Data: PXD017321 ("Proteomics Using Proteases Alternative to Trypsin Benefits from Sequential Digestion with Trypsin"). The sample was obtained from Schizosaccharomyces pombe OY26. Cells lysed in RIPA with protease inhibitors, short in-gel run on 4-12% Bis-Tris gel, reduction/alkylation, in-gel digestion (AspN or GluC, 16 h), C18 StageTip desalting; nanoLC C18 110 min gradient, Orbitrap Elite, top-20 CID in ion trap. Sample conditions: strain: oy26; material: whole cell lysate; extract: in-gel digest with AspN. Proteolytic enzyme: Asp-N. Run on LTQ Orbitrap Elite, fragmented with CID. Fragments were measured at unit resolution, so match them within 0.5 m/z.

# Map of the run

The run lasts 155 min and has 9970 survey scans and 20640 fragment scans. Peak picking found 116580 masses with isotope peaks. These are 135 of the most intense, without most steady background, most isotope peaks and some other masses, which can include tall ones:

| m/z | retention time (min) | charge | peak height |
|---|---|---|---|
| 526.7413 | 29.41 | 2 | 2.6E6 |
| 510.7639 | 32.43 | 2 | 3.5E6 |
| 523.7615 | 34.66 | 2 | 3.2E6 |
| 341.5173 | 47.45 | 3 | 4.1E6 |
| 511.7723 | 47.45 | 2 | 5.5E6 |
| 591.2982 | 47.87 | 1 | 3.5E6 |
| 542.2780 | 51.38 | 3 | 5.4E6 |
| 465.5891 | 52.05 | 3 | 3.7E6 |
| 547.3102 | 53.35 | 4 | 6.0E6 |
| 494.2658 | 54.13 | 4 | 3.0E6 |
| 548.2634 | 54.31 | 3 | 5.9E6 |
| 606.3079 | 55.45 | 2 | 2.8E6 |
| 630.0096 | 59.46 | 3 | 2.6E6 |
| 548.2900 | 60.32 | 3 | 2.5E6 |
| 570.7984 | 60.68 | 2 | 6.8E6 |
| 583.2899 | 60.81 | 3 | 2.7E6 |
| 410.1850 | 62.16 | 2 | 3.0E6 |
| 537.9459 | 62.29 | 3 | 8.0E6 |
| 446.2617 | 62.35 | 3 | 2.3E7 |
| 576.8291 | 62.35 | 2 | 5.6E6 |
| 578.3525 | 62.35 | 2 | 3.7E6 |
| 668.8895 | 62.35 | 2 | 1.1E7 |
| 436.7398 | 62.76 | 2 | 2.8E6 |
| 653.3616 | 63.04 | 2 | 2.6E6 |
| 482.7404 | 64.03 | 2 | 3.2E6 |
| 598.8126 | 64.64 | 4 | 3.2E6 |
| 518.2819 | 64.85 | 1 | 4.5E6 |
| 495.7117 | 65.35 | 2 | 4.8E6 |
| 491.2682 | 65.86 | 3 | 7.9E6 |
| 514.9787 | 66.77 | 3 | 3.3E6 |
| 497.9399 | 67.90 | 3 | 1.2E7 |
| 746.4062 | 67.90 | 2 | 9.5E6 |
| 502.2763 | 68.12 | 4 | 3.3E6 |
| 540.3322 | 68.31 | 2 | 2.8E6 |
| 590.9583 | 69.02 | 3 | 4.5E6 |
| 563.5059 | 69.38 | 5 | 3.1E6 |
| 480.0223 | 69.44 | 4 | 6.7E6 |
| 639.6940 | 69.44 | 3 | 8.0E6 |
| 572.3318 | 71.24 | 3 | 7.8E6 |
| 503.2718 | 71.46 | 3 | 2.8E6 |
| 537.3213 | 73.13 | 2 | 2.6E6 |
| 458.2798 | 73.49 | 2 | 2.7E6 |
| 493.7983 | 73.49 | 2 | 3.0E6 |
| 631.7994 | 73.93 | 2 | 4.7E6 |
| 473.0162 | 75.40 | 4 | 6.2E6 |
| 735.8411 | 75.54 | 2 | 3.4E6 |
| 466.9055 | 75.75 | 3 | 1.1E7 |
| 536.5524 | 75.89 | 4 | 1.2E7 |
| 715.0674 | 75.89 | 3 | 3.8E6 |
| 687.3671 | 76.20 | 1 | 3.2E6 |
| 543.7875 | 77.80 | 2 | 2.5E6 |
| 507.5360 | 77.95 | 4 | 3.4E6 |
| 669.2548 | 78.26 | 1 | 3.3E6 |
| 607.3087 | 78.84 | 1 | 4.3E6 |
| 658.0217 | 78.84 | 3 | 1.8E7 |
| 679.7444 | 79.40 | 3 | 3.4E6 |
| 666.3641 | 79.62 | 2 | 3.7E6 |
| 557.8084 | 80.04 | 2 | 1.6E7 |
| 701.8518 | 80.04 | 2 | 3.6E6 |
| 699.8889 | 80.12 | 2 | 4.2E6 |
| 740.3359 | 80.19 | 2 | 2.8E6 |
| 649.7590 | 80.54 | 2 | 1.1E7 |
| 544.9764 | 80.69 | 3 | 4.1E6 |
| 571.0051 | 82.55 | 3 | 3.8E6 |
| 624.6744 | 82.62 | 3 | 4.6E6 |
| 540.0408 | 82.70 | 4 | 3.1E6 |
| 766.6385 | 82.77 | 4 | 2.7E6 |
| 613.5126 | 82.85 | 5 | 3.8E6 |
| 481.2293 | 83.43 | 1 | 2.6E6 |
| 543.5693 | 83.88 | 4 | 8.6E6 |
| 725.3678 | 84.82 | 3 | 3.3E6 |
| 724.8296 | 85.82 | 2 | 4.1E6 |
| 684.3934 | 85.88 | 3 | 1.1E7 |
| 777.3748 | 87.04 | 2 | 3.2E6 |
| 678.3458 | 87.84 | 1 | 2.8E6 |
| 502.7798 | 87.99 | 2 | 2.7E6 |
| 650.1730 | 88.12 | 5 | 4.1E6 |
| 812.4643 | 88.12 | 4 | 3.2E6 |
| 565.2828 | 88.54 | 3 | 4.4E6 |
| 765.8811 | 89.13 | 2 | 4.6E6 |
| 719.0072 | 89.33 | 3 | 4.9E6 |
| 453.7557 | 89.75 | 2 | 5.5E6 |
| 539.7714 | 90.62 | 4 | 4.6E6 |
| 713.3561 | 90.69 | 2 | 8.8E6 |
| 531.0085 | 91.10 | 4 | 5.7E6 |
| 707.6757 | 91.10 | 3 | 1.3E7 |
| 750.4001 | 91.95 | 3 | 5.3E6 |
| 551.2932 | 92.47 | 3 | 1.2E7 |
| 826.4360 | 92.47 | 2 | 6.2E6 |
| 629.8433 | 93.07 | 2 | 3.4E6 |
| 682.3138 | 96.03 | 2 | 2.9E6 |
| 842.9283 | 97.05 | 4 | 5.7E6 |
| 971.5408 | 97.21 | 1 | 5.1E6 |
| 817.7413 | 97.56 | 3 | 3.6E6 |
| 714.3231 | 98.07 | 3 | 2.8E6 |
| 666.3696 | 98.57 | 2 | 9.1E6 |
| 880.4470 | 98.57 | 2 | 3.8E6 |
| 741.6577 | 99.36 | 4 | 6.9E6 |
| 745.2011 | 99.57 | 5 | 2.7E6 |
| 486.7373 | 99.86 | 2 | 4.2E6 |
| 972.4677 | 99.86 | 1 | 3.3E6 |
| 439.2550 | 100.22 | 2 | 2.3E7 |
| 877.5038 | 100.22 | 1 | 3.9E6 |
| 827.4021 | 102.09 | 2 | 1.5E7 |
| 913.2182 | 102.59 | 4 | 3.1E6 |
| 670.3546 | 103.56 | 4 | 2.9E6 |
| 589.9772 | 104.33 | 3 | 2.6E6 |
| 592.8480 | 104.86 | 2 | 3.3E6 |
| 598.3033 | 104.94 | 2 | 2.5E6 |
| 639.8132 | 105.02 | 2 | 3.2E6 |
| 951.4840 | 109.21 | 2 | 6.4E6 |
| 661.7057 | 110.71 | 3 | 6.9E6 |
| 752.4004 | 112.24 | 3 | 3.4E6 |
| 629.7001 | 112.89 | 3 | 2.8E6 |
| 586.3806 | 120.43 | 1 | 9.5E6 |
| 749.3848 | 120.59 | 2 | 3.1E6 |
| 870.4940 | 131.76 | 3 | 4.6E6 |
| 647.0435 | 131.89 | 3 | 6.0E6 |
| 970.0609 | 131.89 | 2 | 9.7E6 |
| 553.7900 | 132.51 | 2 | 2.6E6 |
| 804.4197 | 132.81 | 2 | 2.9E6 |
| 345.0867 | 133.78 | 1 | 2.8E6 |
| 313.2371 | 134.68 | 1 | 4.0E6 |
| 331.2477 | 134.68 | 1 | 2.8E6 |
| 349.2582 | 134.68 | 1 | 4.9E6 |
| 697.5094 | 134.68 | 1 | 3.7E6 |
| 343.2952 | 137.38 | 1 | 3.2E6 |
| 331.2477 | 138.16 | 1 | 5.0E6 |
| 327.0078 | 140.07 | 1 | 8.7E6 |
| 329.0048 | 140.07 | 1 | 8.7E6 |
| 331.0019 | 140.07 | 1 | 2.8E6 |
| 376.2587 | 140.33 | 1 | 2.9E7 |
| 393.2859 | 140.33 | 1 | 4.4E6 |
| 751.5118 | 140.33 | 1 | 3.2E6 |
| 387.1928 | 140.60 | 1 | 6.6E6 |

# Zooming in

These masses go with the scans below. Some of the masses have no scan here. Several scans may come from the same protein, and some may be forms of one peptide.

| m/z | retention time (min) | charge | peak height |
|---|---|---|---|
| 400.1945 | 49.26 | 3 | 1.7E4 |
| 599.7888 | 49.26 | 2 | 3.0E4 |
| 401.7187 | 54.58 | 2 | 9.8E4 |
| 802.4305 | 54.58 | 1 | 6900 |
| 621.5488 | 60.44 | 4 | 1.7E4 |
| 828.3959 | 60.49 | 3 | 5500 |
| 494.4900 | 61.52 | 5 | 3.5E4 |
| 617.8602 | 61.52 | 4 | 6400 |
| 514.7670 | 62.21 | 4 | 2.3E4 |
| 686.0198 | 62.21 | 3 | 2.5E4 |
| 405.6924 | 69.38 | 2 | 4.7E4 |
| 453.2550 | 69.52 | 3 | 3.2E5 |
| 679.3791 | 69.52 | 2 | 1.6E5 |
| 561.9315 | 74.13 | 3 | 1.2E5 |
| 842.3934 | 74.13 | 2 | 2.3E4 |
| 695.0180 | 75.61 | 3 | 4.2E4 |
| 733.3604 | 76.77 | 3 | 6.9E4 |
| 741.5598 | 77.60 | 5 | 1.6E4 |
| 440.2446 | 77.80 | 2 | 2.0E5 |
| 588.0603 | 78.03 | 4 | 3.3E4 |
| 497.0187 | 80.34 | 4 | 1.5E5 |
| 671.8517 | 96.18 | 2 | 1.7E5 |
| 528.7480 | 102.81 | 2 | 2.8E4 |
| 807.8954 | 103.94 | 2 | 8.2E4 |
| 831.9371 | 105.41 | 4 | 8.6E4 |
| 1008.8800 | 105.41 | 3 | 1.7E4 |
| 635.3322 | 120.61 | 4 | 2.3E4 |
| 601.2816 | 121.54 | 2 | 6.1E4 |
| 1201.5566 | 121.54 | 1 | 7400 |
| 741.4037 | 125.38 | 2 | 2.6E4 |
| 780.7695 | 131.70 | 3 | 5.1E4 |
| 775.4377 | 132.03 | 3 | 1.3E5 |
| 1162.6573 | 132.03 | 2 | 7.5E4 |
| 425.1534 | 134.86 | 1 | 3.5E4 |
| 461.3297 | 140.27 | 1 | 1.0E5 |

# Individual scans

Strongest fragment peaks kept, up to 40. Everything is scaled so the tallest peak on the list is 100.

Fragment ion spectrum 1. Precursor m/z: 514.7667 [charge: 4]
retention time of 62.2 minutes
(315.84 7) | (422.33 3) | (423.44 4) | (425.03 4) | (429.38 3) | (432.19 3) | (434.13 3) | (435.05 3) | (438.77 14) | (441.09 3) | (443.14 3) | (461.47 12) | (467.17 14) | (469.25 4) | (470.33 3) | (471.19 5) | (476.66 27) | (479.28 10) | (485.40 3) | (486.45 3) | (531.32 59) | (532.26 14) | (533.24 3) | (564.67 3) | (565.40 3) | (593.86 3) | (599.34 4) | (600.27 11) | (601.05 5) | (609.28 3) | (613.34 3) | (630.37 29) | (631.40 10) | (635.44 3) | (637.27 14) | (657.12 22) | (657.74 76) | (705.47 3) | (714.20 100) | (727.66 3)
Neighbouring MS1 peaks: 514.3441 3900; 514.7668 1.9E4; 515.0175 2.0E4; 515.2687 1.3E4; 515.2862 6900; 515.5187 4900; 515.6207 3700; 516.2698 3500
Interpreted peaks: 438.77 is b12+++; 531.32 is y4; 532.26 is y4 isotope; 630.37 is y5; 631.40 is y5 isotope; 637.27 is b17+++; 657.74 is b12++; 714.20 is b13++
Best hit: DNNRIARAC[Carbamidomethyl]GANIVNRLE
Confidence: 0.99

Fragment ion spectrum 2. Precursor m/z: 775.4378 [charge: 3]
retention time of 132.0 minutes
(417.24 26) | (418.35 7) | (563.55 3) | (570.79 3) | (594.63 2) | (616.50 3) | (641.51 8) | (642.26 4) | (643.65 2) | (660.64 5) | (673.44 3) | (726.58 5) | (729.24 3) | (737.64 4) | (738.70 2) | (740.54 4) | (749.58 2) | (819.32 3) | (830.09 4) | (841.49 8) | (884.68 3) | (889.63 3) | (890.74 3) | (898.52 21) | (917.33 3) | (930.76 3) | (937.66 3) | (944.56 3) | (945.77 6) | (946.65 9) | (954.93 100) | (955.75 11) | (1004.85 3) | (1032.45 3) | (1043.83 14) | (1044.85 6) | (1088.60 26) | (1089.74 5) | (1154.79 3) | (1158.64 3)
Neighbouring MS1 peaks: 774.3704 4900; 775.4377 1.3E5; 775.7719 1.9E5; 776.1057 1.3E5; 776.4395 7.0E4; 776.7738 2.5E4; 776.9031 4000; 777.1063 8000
Interpreted peaks: 417.24 is y4; 418.35 is y4 isotope; 641.51 is y12++; 944.56 is b9; 954.93 is b18++; 1043.83 is b10; 1044.85 is b10 isotope; 1088.60 is b21++
Best hit: DLVAIMSTLVKPNGEILIPGIM
Confidence: 0.90

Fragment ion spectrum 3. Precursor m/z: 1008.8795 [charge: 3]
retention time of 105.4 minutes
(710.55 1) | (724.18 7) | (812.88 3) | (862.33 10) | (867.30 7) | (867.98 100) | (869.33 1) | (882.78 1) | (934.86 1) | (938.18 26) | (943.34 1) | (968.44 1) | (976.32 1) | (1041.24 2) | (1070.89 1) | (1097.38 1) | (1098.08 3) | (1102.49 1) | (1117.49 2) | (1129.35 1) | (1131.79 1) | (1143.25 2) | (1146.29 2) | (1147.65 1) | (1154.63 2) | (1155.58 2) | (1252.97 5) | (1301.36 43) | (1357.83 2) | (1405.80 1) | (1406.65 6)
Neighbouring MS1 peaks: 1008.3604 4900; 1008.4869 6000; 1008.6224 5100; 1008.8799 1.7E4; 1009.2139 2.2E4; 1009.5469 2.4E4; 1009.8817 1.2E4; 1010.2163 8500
Interpreted peaks: 867.30 is y15++
Best hit: DVPLPPIVLGQYGNDPSKKTVLIYNHF
Confidence: 0.60

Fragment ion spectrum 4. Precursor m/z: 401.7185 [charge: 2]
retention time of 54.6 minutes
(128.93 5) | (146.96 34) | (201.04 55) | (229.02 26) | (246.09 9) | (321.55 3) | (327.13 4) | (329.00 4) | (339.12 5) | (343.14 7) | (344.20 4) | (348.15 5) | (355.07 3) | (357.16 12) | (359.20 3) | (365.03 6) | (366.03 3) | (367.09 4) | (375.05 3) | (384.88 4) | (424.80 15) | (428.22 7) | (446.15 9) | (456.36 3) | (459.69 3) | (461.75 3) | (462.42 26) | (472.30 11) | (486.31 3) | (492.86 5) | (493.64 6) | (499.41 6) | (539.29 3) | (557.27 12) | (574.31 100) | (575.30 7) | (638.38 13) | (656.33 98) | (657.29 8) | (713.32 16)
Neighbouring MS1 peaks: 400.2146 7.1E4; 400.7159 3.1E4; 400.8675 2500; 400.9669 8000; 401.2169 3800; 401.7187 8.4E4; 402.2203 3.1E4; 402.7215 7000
Interpreted peaks: 128.93 is y2-H2O; 146.96 is y2; 201.04 is a2; 229.02 is b2; 246.09 is y3; 339.12 is b3-H2O; 357.16 is b3; 428.22 is y5-H2O; 446.15 is y5; 486.31 is b4; 539.29 is b5-H2O; 557.27 is b5; 574.31 is y6; 575.30 is y6 isotope; 638.38 is b6-H2O; 656.33 is b6; 657.29 is b6 isotope; 713.32 is b7
Best hit: DLKEAVGA
Confidence: 0.98

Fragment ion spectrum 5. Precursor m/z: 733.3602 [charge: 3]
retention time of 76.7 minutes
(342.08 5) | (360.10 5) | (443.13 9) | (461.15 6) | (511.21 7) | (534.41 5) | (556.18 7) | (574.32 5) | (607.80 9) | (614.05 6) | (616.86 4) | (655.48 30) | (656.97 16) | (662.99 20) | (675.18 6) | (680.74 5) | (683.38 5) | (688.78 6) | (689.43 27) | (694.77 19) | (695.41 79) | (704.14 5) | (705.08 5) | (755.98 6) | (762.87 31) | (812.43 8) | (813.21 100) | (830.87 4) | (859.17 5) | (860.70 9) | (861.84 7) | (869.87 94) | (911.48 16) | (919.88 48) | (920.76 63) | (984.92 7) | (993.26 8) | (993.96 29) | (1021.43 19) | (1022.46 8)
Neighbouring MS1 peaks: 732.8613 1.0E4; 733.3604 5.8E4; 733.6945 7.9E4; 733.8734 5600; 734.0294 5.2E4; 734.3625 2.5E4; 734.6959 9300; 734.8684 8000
Interpreted peaks: 342.08 is b3-H2O; 360.10 is b3; 443.13 is b4-H2O or b12-H2O+++; 461.15 is b4; 534.41 is y10++; 556.18 is b5-H2O; 574.32 is b5; 607.80 is y17-H2O+++; 655.48 is y12++; 662.99 is y18+++; 675.18 is b6; 695.41 is y19+++; 762.87 is y14++; 813.21 is y15++; 860.70 is y16-H2O++; 869.87 is y16++; 919.88 is y17++; 993.96 is y18++
Best hit: DPFTLTVDNKGRMFGRGATD
Confidence: 0.90

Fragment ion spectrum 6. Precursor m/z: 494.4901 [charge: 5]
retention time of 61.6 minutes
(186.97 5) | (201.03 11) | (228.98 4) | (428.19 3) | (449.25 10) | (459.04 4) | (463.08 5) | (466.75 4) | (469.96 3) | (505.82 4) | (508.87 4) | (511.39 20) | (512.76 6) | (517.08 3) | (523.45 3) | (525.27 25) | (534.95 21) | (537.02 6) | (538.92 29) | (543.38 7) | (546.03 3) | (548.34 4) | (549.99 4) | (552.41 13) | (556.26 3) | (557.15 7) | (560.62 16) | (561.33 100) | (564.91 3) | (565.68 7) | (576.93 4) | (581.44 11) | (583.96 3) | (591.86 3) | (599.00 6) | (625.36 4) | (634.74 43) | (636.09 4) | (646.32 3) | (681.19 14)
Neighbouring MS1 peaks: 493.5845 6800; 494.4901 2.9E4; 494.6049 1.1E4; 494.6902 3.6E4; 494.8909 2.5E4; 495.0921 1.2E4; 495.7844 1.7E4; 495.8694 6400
Interpreted peaks: 201.03 is a2; 228.98 is b2; 428.19 is b4; 581.44 is y15+++; 634.74 is b11++; 681.19 is y17+++
Best hit: DLAQHYLLKANITALRRTRKS
Confidence: 0.95

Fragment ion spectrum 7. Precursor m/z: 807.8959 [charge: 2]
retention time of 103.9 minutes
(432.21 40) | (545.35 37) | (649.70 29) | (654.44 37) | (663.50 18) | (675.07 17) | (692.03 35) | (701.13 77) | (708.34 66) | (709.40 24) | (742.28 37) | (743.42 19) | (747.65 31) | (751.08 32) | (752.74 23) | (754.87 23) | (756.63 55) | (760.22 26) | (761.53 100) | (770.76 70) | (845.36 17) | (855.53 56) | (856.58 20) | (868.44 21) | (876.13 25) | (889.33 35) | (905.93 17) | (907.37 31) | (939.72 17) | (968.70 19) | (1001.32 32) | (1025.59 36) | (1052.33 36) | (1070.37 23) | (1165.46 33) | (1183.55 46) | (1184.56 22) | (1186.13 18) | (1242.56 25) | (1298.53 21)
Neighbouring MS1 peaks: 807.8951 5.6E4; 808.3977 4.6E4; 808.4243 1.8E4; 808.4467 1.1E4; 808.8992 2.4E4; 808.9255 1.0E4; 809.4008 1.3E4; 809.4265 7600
Interpreted peaks: 432.21 is y4; 545.35 is y5; 663.50 is y12-H2O++; 701.13 is y13++; 708.34 is y6; 709.40 is y6 isotope; 742.28 is b8-H2O; 743.42 is b8-H2O isotope; 760.22 is b8; 855.53 is y7; 856.58 is y7 isotope; 889.33 is b9-H2O; 907.37 is b9; 968.70 is y8; 1025.59 is y9; 1070.37 is b10; 1183.55 is b11; 1184.56 is b11 isotope; 1242.56 is y11; 1298.53 is b12
Best hit: DVGTGC[Carbamidomethyl]GLFYIDKLG
Confidence: 0.99

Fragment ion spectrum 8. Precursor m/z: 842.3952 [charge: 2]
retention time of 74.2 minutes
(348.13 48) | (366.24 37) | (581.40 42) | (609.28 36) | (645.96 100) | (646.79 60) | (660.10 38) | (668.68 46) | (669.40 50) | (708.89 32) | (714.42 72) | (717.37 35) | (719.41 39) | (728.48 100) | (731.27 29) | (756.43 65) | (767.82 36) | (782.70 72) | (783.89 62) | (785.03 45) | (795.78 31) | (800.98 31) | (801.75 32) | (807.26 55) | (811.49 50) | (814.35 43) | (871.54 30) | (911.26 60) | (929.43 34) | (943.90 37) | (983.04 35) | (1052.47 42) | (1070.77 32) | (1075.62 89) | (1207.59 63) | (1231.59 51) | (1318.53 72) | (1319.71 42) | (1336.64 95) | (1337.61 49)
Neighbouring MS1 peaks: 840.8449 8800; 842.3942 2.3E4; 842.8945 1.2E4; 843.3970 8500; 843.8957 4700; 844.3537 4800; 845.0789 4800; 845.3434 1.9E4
Interpreted peaks: 348.13 is y3; 366.24 is b3; 609.28 is b6; 728.48 is y14++; 756.43 is b7; 814.35 is y7; 871.54 is y8; 1075.62 is y10; 1207.59 is b12; 1231.59 is y12; 1318.53 is y13; 1319.71 is y13 isotope; 1336.64 is b13; 1337.61 is b13 isotope
Best hit: DLHSGVFGGTVHEPMT
Confidence: 0.99

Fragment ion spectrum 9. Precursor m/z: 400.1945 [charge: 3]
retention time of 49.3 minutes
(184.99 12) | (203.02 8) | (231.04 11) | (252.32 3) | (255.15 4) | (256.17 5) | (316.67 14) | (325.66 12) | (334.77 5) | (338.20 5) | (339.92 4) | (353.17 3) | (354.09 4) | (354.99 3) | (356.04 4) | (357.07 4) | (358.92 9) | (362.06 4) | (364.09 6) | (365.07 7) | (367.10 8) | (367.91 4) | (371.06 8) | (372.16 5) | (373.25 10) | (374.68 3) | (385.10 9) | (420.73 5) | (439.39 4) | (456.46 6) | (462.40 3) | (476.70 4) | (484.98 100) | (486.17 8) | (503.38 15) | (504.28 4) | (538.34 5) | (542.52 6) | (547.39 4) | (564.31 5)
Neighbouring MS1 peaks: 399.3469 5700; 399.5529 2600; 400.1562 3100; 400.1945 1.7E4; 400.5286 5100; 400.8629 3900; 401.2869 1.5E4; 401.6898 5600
Interpreted peaks: 203.02 is a2; 231.04 is b2; 358.92 is b4; 484.98 is y9++; 503.38 is y4; 504.28 is y4 isotope
Best hit: DDGAHSINEKL
Confidence: 0.99

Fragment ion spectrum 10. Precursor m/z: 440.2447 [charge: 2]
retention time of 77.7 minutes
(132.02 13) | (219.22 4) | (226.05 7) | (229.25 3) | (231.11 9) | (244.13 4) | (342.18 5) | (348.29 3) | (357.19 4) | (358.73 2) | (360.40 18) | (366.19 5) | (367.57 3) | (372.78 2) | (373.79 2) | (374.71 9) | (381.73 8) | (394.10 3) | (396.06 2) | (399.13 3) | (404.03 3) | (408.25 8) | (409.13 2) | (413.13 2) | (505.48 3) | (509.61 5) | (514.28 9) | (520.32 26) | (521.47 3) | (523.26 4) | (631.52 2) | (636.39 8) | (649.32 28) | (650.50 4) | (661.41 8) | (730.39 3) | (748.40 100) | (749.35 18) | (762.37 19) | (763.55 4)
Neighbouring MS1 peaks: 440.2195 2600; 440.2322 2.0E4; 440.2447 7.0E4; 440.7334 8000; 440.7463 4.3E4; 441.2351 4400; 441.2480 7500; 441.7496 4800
Interpreted peaks: 132.02 is y1; 226.05 is b2-H2O; 231.11 is y2; 244.13 is b2; 342.18 is y3-H2O; 357.19 is b3; 360.40 is y3; 374.71 is b6++; 520.32 is b4; 521.47 is b4 isotope; 523.26 is y4; 636.39 is y5; 649.32 is b5; 650.50 is b5 isotope; 730.39 is b6-H2O; 748.40 is b6; 749.35 is b6 isotope
Best hit: DKLYEVI
Confidence: 0.99

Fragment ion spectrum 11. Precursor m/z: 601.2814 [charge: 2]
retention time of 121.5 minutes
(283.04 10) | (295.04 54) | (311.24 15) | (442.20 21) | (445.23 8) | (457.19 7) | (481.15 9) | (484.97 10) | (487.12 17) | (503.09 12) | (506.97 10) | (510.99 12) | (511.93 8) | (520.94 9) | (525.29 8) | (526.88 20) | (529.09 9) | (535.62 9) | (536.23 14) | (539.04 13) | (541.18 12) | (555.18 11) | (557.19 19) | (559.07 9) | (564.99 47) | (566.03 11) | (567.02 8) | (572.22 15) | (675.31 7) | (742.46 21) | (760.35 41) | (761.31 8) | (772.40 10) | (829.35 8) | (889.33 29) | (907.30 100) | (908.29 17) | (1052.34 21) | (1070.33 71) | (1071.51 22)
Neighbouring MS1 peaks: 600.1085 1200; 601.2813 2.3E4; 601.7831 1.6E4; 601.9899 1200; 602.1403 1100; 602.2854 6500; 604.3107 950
Compared with scan 7, the neutral mass is about 413.23 Da lighter. Recurring here: that scan's b8, b9 and b10. Moved by the same mass: that scan's y6 to 295.04 (y2 here), y7 to 442.20 (y3 here), y8 to 555.18 (y4 here), y11 to 829.35 (y7 here).
Interpreted peaks: 295.04 is y2; 442.20 is y3; 555.18 is y4; 572.22 is b6-H2O; 760.35 is b8; 761.31 is b8 isotope; 772.40 is y6; 829.35 is y7; 889.33 is b9-H2O; 907.30 is b9; 908.29 is b9 isotope; 1052.34 is b10-H2O; 1070.33 is b10; 1071.51 is b10 isotope
Best hit: DVGTGC[Carbamidomethyl]GLFYI
Confidence: 0.99

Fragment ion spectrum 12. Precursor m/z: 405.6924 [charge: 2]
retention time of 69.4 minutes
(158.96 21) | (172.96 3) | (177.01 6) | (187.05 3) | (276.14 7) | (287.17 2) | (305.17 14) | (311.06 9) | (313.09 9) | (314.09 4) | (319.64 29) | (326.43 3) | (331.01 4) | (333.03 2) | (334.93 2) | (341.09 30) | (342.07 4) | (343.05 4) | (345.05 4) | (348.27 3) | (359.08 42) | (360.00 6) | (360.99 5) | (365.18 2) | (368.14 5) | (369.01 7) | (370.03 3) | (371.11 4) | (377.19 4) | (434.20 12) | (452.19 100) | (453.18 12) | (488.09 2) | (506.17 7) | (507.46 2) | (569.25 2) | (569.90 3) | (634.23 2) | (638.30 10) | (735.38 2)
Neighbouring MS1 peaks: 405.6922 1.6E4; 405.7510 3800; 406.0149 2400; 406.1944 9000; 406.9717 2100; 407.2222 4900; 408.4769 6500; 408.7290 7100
Interpreted peaks: 158.96 is immonium W; 172.96 is b2; 177.01 is y2; 287.17 is y3-H2O; 305.17 is y3; 319.64 is y5++; 331.01 is a3; 341.09 is b3-H2O; 348.27 is y6++; 359.08 is b3; 360.00 is b3 isotope; 434.20 is y4-H2O; 452.19 is y4; 453.18 is y4 isotope; 488.09 is b4-H2O; 506.17 is b4; 634.23 is b5; 638.30 is y5; 735.38 is b6
Best hit: DGWFKTG
Confidence: 0.99

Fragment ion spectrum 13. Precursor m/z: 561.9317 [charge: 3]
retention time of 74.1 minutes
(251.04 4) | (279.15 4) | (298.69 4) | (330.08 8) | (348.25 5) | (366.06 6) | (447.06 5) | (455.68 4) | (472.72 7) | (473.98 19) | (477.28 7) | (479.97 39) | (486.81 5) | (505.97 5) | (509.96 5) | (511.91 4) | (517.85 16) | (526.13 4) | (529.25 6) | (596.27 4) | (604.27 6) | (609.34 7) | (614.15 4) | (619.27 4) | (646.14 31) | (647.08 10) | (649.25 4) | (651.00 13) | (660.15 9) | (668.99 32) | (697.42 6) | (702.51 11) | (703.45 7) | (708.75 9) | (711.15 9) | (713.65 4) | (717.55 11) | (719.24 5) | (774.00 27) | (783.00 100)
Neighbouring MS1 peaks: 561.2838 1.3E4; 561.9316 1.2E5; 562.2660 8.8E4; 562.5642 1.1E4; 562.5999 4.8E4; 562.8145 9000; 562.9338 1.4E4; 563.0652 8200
Interpreted peaks: 251.04 is y2; 330.08 is y3-H2O; 477.28 is y4; 517.85 is y15-H2O+++; 596.27 is y5-H2O; 609.34 is b6; 651.00 is y13-H2O++; 660.15 is y13++ or b13-H2O++; 668.99 is b13++; 717.55 is b14++; 774.00 is b15-H2O++; 783.00 is b15++
Best hit: DLHSGVFGGTVHEPMT
Confidence: 0.99

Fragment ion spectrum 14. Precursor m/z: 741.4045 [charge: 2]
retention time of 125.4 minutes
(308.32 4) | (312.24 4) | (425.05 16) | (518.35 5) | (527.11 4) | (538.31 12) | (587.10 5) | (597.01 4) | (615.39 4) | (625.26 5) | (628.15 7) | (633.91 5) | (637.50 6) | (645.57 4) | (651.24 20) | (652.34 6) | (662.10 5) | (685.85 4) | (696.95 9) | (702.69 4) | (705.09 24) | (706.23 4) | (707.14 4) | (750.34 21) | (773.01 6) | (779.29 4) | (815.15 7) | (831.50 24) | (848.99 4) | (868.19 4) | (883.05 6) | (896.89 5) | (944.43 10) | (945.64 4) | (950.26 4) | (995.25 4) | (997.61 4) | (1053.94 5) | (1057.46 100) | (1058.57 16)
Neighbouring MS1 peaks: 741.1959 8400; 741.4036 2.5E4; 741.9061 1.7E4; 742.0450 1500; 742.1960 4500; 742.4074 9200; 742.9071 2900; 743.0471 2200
Interpreted peaks: 312.24 is b3; 425.05 is b4; 538.31 is y5; 651.24 is y6; 652.34 is y6 isotope; 750.34 is y7; 831.50 is b8; 944.43 is b9; 1057.46 is y10; 1058.57 is y10 isotope
Best hit: DVPLPPIVLGQYGN
Confidence: 0.90

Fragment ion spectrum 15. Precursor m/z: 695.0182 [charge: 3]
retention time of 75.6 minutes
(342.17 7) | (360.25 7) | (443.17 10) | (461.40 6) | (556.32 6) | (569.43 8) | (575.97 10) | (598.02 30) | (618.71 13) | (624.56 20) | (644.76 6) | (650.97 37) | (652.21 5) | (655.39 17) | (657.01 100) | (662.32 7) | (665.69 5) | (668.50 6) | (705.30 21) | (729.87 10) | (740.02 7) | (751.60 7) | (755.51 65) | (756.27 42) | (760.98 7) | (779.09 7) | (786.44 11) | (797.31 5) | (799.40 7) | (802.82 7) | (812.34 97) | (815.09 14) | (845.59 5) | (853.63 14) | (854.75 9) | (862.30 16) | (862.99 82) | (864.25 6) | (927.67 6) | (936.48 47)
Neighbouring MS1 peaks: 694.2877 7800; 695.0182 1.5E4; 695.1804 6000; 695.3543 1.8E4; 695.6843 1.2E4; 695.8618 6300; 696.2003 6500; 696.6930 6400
Relative to scan 5, the neutral mass is about 115.03 Da lighter. Recurring here: that scan's b3. Shifted by that mass, divided by the ion's charge: that scan's y12++ to 598.02 (y11++ here), y14++ to 705.30 (y13++ here), y15++ to 755.51 (y14++ here), y17++ to 862.30 (y16++ here), y18++ to 936.48 (y17++ here).
Interpreted peaks: 342.17 is b3-H2O; 360.25 is b3; 443.17 is b4-H2O or y5-H2O; 556.32 is b5-H2O; 598.02 is y11++; 624.56 is y17+++; 655.39 is y12++; 657.01 is y18+++; 705.30 is y13++; 755.51 is y14++; 812.34 is y15++ or b14++; 853.63 is y16-H2O++; 862.30 is y16++; 936.48 is y17++
Best hit: DPFTLTVDNKGRMFGRGAT
Confidence: 0.90

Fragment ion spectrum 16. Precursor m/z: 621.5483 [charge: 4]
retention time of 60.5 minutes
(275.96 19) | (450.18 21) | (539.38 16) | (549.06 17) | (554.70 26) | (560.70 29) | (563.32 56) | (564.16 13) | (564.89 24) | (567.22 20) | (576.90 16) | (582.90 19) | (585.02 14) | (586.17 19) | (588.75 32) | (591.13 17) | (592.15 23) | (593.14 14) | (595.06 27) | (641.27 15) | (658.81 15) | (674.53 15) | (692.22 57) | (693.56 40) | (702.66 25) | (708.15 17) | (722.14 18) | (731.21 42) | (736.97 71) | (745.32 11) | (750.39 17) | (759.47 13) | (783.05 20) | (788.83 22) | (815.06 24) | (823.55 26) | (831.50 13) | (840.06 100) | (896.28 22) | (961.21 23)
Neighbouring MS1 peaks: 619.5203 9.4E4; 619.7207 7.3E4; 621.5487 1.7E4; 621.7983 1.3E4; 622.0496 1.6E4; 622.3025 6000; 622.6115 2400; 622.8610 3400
Interpreted peaks: 275.96 is b2; 450.18 is y4; 563.32 is y5; 564.16 is y5 isotope; 692.22 is y6; 736.97 is y19+++; 783.05 is b13++; 788.83 is b20+++; 840.06 is b14++; 896.28 is b15++; 961.21 is b16++
Best hit: DC[Carbamidomethyl]PLEYRKGESQTNIEISKDT
Confidence: 0.99

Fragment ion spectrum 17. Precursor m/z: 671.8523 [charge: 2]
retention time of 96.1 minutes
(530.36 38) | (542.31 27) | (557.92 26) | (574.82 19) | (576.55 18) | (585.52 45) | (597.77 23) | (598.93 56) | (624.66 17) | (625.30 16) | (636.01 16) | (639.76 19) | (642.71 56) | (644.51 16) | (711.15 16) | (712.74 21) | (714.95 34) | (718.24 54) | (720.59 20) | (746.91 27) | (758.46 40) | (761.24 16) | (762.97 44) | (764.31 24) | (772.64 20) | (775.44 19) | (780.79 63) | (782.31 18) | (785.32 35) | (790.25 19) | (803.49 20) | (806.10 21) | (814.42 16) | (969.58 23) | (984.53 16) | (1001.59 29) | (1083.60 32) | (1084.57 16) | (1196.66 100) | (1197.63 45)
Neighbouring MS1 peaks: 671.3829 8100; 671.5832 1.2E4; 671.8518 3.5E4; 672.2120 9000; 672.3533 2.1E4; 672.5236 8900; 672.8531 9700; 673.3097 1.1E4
Interpreted peaks: 530.36 is y4; 542.31 is b9++; 557.92 is y9++; 598.93 is b10++; 758.46 is y6; 969.58 is b8; 984.53 is y8-NH3; 1001.59 is y8; 1083.60 is b9; 1084.57 is b9 isotope; 1196.66 is b10; 1197.63 is b10 isotope
Best hit: DIINEVERNLQ
Confidence: 0.99

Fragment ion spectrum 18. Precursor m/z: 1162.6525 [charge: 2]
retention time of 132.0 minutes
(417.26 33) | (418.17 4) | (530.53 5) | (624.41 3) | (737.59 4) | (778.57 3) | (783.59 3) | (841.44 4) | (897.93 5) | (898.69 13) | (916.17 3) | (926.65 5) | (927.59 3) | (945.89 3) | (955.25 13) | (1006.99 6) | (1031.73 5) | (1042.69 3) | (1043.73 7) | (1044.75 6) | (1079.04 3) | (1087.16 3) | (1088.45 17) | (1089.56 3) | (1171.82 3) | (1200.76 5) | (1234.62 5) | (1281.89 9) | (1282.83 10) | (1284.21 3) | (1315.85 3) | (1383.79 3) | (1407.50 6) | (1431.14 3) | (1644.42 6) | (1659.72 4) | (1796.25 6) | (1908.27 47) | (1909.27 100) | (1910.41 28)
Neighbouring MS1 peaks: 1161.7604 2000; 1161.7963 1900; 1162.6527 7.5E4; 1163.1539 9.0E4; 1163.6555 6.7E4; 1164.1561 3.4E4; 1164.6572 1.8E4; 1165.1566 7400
Same neutral mass as scan 2, in a different charge state and at about the same time. Shared peaks include scan 2's b10, b21++ and y4.
Interpreted peaks: 417.26 is y4; 418.17 is y4 isotope; 530.53 is y5; 926.65 is b9-H2O; 1031.73 is b20++; 1043.73 is b10; 1088.45 is b21++; 1171.82 is b11; 1281.89 is y12; 1796.25 is y17-NH3; 1908.27 is b18; 1909.27 is y18-NH3; 1910.41 is y18-NH3 isotope
Best hit: DLVAIMSTLVKPNGEILIPGIM
Confidence: 0.90

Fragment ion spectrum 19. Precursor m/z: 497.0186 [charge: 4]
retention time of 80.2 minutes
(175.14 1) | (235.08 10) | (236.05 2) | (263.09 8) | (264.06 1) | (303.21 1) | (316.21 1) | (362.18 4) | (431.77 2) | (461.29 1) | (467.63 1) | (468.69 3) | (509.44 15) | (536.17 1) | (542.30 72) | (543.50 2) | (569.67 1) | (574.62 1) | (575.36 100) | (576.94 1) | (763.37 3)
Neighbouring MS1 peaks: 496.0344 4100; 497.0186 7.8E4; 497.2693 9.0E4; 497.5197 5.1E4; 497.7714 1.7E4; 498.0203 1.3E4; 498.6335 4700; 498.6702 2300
Interpreted peaks: 235.08 is a2; 263.09 is b2; 362.18 is b3; 509.44 is y13+++; 542.30 is y14+++; 763.37 is y13++
Best hit: DFVVSEFTKLGAKMEKR
Confidence: 0.90

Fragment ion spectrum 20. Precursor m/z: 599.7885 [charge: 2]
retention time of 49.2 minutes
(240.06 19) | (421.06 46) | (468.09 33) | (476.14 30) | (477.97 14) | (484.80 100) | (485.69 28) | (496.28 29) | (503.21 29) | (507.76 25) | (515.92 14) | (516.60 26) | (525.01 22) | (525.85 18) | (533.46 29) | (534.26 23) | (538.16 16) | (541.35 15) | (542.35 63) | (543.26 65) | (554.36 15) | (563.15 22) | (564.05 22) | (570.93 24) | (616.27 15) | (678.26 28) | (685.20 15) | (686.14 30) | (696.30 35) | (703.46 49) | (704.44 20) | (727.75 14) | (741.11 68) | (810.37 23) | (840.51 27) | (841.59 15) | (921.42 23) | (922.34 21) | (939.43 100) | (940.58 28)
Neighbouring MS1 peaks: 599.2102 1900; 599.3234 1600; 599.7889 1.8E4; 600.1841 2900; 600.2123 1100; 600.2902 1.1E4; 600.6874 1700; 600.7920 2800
Interpreted peaks: 421.06 is y7++; 484.80 is y9++; 496.28 is b5; 503.21 is y4; 542.35 is y10++; 616.27 is y5; 678.26 is b7-H2O; 696.30 is b7; 703.46 is y6; 704.44 is y6 isotope; 810.37 is b8; 840.51 is y7; 841.59 is y7 isotope; 921.42 is b9-H2O; 939.43 is b9; 940.58 is b9 isotope
Best hit: DDGAHSINEKL
Confidence: 0.99

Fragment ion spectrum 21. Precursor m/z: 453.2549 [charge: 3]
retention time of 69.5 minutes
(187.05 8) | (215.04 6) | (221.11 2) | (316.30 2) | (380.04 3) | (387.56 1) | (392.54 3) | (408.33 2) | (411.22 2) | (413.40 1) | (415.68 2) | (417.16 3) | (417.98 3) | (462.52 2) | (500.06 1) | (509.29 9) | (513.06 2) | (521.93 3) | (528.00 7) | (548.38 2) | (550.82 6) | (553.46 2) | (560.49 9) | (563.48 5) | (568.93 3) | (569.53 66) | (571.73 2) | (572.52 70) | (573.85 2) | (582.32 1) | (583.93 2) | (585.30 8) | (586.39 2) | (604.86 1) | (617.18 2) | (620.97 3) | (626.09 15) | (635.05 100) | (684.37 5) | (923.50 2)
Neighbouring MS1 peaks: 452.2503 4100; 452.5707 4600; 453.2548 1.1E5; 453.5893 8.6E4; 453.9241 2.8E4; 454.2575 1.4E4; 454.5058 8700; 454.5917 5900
Interpreted peaks: 187.05 is a2; 215.04 is b2; 221.11 is y2; 521.93 is y9++; 560.49 is b10-H2O++; 563.48 is y10-H2O++; 569.53 is b10++; 572.52 is y10++; 585.30 is b5; 586.39 is b5 isotope; 626.09 is b11-H2O++; 635.05 is b11++
Best hit: DVTLRPKVVEMA
Confidence: 0.99

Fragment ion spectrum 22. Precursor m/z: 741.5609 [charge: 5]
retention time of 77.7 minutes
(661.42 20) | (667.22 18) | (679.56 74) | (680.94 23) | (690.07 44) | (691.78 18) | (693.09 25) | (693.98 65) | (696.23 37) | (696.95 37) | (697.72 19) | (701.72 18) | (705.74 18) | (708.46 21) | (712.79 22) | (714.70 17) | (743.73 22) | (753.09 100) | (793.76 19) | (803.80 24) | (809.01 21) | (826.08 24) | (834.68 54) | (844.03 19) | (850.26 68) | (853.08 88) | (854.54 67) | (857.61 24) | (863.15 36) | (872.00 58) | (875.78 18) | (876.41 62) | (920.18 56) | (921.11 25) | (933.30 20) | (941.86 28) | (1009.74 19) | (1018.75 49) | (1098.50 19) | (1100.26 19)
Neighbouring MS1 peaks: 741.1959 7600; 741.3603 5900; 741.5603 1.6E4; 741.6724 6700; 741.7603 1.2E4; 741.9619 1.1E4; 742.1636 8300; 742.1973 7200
Interpreted peaks: 667.22 is y17+++; 679.56 is b19+++; 753.09 is y13++; 853.08 is b16++; 863.15 is y15++; 920.18 is y16++; 933.30 is b17++; 1018.75 is b19++; 1100.26 is b20++
Best hit: DSSPPRGEVWIRGPAVC[Carbamidomethyl]NGYLNRPEDNKAAFTE via the M+1 peak
Confidence: 0.85

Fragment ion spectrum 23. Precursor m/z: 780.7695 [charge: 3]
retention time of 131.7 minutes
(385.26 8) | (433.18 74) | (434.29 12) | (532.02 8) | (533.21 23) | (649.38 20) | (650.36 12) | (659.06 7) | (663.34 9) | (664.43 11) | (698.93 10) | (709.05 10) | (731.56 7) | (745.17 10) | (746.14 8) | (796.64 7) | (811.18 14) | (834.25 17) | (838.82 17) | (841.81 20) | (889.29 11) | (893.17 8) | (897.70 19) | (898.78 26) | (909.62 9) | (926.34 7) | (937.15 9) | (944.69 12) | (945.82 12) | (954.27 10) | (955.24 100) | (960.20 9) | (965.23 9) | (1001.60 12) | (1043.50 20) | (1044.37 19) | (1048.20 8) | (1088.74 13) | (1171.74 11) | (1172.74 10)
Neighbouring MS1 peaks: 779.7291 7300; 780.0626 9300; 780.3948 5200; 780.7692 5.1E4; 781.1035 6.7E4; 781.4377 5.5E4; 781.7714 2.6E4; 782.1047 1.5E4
Against scan 2, this peptide measures about 16.00 Da heavier. Recurring here: that scan's b9 and b10. Shifted by that mass, divided by the ion's charge: scan 2's y4 to 433.18, y12++ to 649.38.
Interpreted peaks: 433.18 is y4; 434.29 is y4 isotope; 649.38 is y12++; 698.93 is y13++; 841.81 is b16++; 926.34 is b9-H2O; 944.69 is b9; 1043.50 is b10; 1171.74 is b11; 1172.74 is b11 isotope
Best hit: DLVAIMSTLVKPNGEILIPGIM[Oxidation]
Confidence: 0.90

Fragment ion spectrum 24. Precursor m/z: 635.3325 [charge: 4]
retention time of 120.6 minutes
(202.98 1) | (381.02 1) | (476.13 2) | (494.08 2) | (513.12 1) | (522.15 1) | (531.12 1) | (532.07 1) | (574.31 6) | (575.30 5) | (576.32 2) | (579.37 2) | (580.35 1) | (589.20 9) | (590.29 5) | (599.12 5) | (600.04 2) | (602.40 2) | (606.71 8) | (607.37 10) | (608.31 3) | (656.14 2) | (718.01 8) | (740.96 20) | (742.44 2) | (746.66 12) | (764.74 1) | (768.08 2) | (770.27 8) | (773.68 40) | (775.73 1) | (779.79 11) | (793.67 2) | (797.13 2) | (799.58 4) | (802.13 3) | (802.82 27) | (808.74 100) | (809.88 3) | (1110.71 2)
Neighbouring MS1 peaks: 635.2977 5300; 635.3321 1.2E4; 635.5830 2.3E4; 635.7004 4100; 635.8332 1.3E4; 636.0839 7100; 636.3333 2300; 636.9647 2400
Interpreted peaks: 589.20 is b10++; 607.37 is b15-H2O+++ or b15-NH3+++; 746.66 is b19+++ or y13-H2O++; 773.68 is b20-H2O+++; 779.79 is b20+++; 808.74 is y21+++ or b21+++
Best hit: DNFLKGIKLFC[Carbamidomethyl]TYVHELASVSP
Confidence: 0.60
Alternatives: MARQSAYTTVHTLDKINFLKNS, 0.10

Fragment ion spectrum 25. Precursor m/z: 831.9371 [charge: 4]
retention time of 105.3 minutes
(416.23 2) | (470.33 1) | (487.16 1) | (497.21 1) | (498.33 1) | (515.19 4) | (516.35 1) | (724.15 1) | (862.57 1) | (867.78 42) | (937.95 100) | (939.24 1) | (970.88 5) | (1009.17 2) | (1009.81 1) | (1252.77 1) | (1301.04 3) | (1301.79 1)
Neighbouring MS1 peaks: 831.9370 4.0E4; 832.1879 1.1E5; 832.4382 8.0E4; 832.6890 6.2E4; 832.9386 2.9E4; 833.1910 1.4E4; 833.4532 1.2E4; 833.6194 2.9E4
Interpreted peaks: 416.23 is b4; 515.19 is b5; 516.35 is b5 isotope; 937.95 is y25+++; 970.88 is y26+++; 1009.17 is y27+++; 1301.04 is y23++; 1301.79 is b13
Best hit: DGQDVPLPPIVLGQYGNDPSKKTVLIYNHF
Confidence: 0.60

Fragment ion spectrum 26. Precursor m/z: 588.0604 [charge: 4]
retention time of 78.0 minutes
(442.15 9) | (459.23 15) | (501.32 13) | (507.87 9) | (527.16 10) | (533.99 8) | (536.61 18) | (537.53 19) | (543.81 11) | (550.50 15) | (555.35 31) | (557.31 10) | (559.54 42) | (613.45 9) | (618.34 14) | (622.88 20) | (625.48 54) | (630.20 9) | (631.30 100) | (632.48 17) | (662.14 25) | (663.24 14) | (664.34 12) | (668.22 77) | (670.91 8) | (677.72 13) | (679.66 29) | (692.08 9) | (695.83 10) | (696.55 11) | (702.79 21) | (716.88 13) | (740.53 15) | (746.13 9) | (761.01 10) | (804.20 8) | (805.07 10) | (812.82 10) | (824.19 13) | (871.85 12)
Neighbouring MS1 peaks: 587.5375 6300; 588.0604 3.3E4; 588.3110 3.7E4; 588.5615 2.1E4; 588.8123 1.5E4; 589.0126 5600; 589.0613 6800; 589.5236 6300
Interpreted peaks: 442.15 is b4-NH3; 459.23 is b4; 501.32 is y5; 622.88 is y11++; 631.30 is y17+++; 679.66 is y12++; 761.01 is y13++; 812.82 is b14++
Best hit: DSKQPGESYIYRSIHSAGKLL
Confidence: 0.99

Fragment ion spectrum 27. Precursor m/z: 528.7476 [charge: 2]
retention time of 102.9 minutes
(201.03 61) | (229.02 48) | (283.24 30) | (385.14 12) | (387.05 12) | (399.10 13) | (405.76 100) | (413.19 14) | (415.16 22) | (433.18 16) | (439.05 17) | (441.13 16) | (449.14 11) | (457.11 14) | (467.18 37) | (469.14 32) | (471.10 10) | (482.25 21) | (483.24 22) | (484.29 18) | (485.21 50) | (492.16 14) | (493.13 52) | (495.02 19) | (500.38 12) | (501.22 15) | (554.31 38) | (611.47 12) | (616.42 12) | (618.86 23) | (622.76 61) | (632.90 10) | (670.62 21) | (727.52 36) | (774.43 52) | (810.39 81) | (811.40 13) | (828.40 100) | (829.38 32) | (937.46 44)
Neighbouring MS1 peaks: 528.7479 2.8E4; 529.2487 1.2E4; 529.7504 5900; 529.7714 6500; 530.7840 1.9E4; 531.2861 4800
Interpreted peaks: 201.03 is a2; 229.02 is b2; 283.24 is y2; 413.19 is a4; 441.13 is b4; 554.31 is b5; 611.47 is b6; 616.42 is y5; 774.43 is b7; 828.40 is y7; 829.38 is y7 isotope; 937.46 is b8
Best hit: DIPDLGYYT
Confidence: 0.99

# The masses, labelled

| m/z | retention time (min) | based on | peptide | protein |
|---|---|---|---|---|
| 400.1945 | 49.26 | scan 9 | DDGAHSINEKL | dug1 |
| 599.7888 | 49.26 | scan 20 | DDGAHSINEKL | dug1 |
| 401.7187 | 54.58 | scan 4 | DLKEAVGA | dug1 |
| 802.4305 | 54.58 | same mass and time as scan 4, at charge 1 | DLKEAVGA | dug1 |
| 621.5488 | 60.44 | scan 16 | DC[Carbamidomethyl]PLEYRKGESQTNIEISKDT | cct3 |
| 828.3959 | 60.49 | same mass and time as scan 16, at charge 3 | DC[Carbamidomethyl]PLEYRKGESQTNIEISKDT | cct3 |
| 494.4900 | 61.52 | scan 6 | DLAQHYLLKANITALRRTRKS | cct3 |
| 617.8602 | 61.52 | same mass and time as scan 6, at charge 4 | DLAQHYLLKANITALRRTRKS | cct3 |
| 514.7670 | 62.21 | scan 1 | DNNRIARAC[Carbamidomethyl]GANIVNRLE | cct3 |
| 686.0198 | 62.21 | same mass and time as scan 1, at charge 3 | DNNRIARAC[Carbamidomethyl]GANIVNRLE | cct3 |
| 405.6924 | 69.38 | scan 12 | DGWFKTG | lcf2 |
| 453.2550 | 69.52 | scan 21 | DVTLRPKVVEMA | dug1 |
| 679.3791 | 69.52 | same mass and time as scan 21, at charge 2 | DVTLRPKVVEMA | dug1 |
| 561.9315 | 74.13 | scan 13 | DLHSGVFGGTVHEPMT | dug1 |
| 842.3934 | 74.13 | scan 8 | DLHSGVFGGTVHEPMT | dug1 |
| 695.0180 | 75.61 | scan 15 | DPFTLTVDNKGRMFGRGAT | dug1 |
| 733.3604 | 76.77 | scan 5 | DPFTLTVDNKGRMFGRGATD | dug1 |
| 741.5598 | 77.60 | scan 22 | DSSPPRGEVWIRGPAVC[Carbamidomethyl]NGYLNRPEDNKAAFTE via the M+1 peak | lcf2 |
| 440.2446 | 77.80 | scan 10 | DKLYEVI | dug1 |
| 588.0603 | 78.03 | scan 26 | DSKQPGESYIYRSIHSAGKLL | lcf2 |
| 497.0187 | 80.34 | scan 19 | DFVVSEFTKLGAKMEKR | dug1 |
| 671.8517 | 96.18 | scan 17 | DIINEVERNLQ | cct3 |
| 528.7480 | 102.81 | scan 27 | DIPDLGYYT | lcf2 |
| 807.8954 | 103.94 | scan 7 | DVGTGC[Carbamidomethyl]GLFYIDKLG | cct3 |
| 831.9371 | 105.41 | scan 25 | DGQDVPLPPIVLGQYGNDPSKKTVLIYNHF (uncertain) | dug1, if the peptide is right |
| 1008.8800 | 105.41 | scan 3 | DVPLPPIVLGQYGNDPSKKTVLIYNHF (uncertain) | dug1, if the peptide is right |
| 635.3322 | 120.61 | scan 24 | DNFLKGIKLFC[Carbamidomethyl]TYVHELASVSP (uncertain) | dug1, if the peptide is right |
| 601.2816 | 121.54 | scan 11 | DVGTGC[Carbamidomethyl]GLFYI | cct3 |
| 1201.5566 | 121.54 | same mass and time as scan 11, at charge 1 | DVGTGC[Carbamidomethyl]GLFYI | cct3 |
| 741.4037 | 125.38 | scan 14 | DVPLPPIVLGQYGN | dug1 |
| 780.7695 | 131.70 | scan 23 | DLVAIMSTLVKPNGEILIPGIM[Oxidation] | dug1 |
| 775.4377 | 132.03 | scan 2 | DLVAIMSTLVKPNGEILIPGIM | dug1 |
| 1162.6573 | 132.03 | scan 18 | DLVAIMSTLVKPNGEILIPGIM | dug1 |
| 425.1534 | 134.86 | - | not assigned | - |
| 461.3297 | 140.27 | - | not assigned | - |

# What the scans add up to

- Scans 1, 6, 7, 11, 16 and 17: 6 peptides of T-complex protein 1 subunit gamma (cct3, O74341). These scans cover residues 240-260, 296-334, 340-354 and 380-390 of its 528 residues.
- Scans 2, 4, 5, 8, 9, 10, 13, 14, 15, 18, 19, 20, 21 and 23: 10 peptides of Cys-Gly metallodipeptidase dug1 (dug1, Q9P6I2). These scans cover residues 6-12, 35-63, 74-87, 114-133, 227-264, 287-294 and 442-452 of its 476 residues. Scans 3, 24 and 25 may belong here too.
- Scans 12, 22, 26 and 27: 4 peptides of Long-chain-fatty-acid--CoA ligase 2 (lcf2, Q9P7D7). These scans cover residues 13-33 and 476-524 of its 689 residues.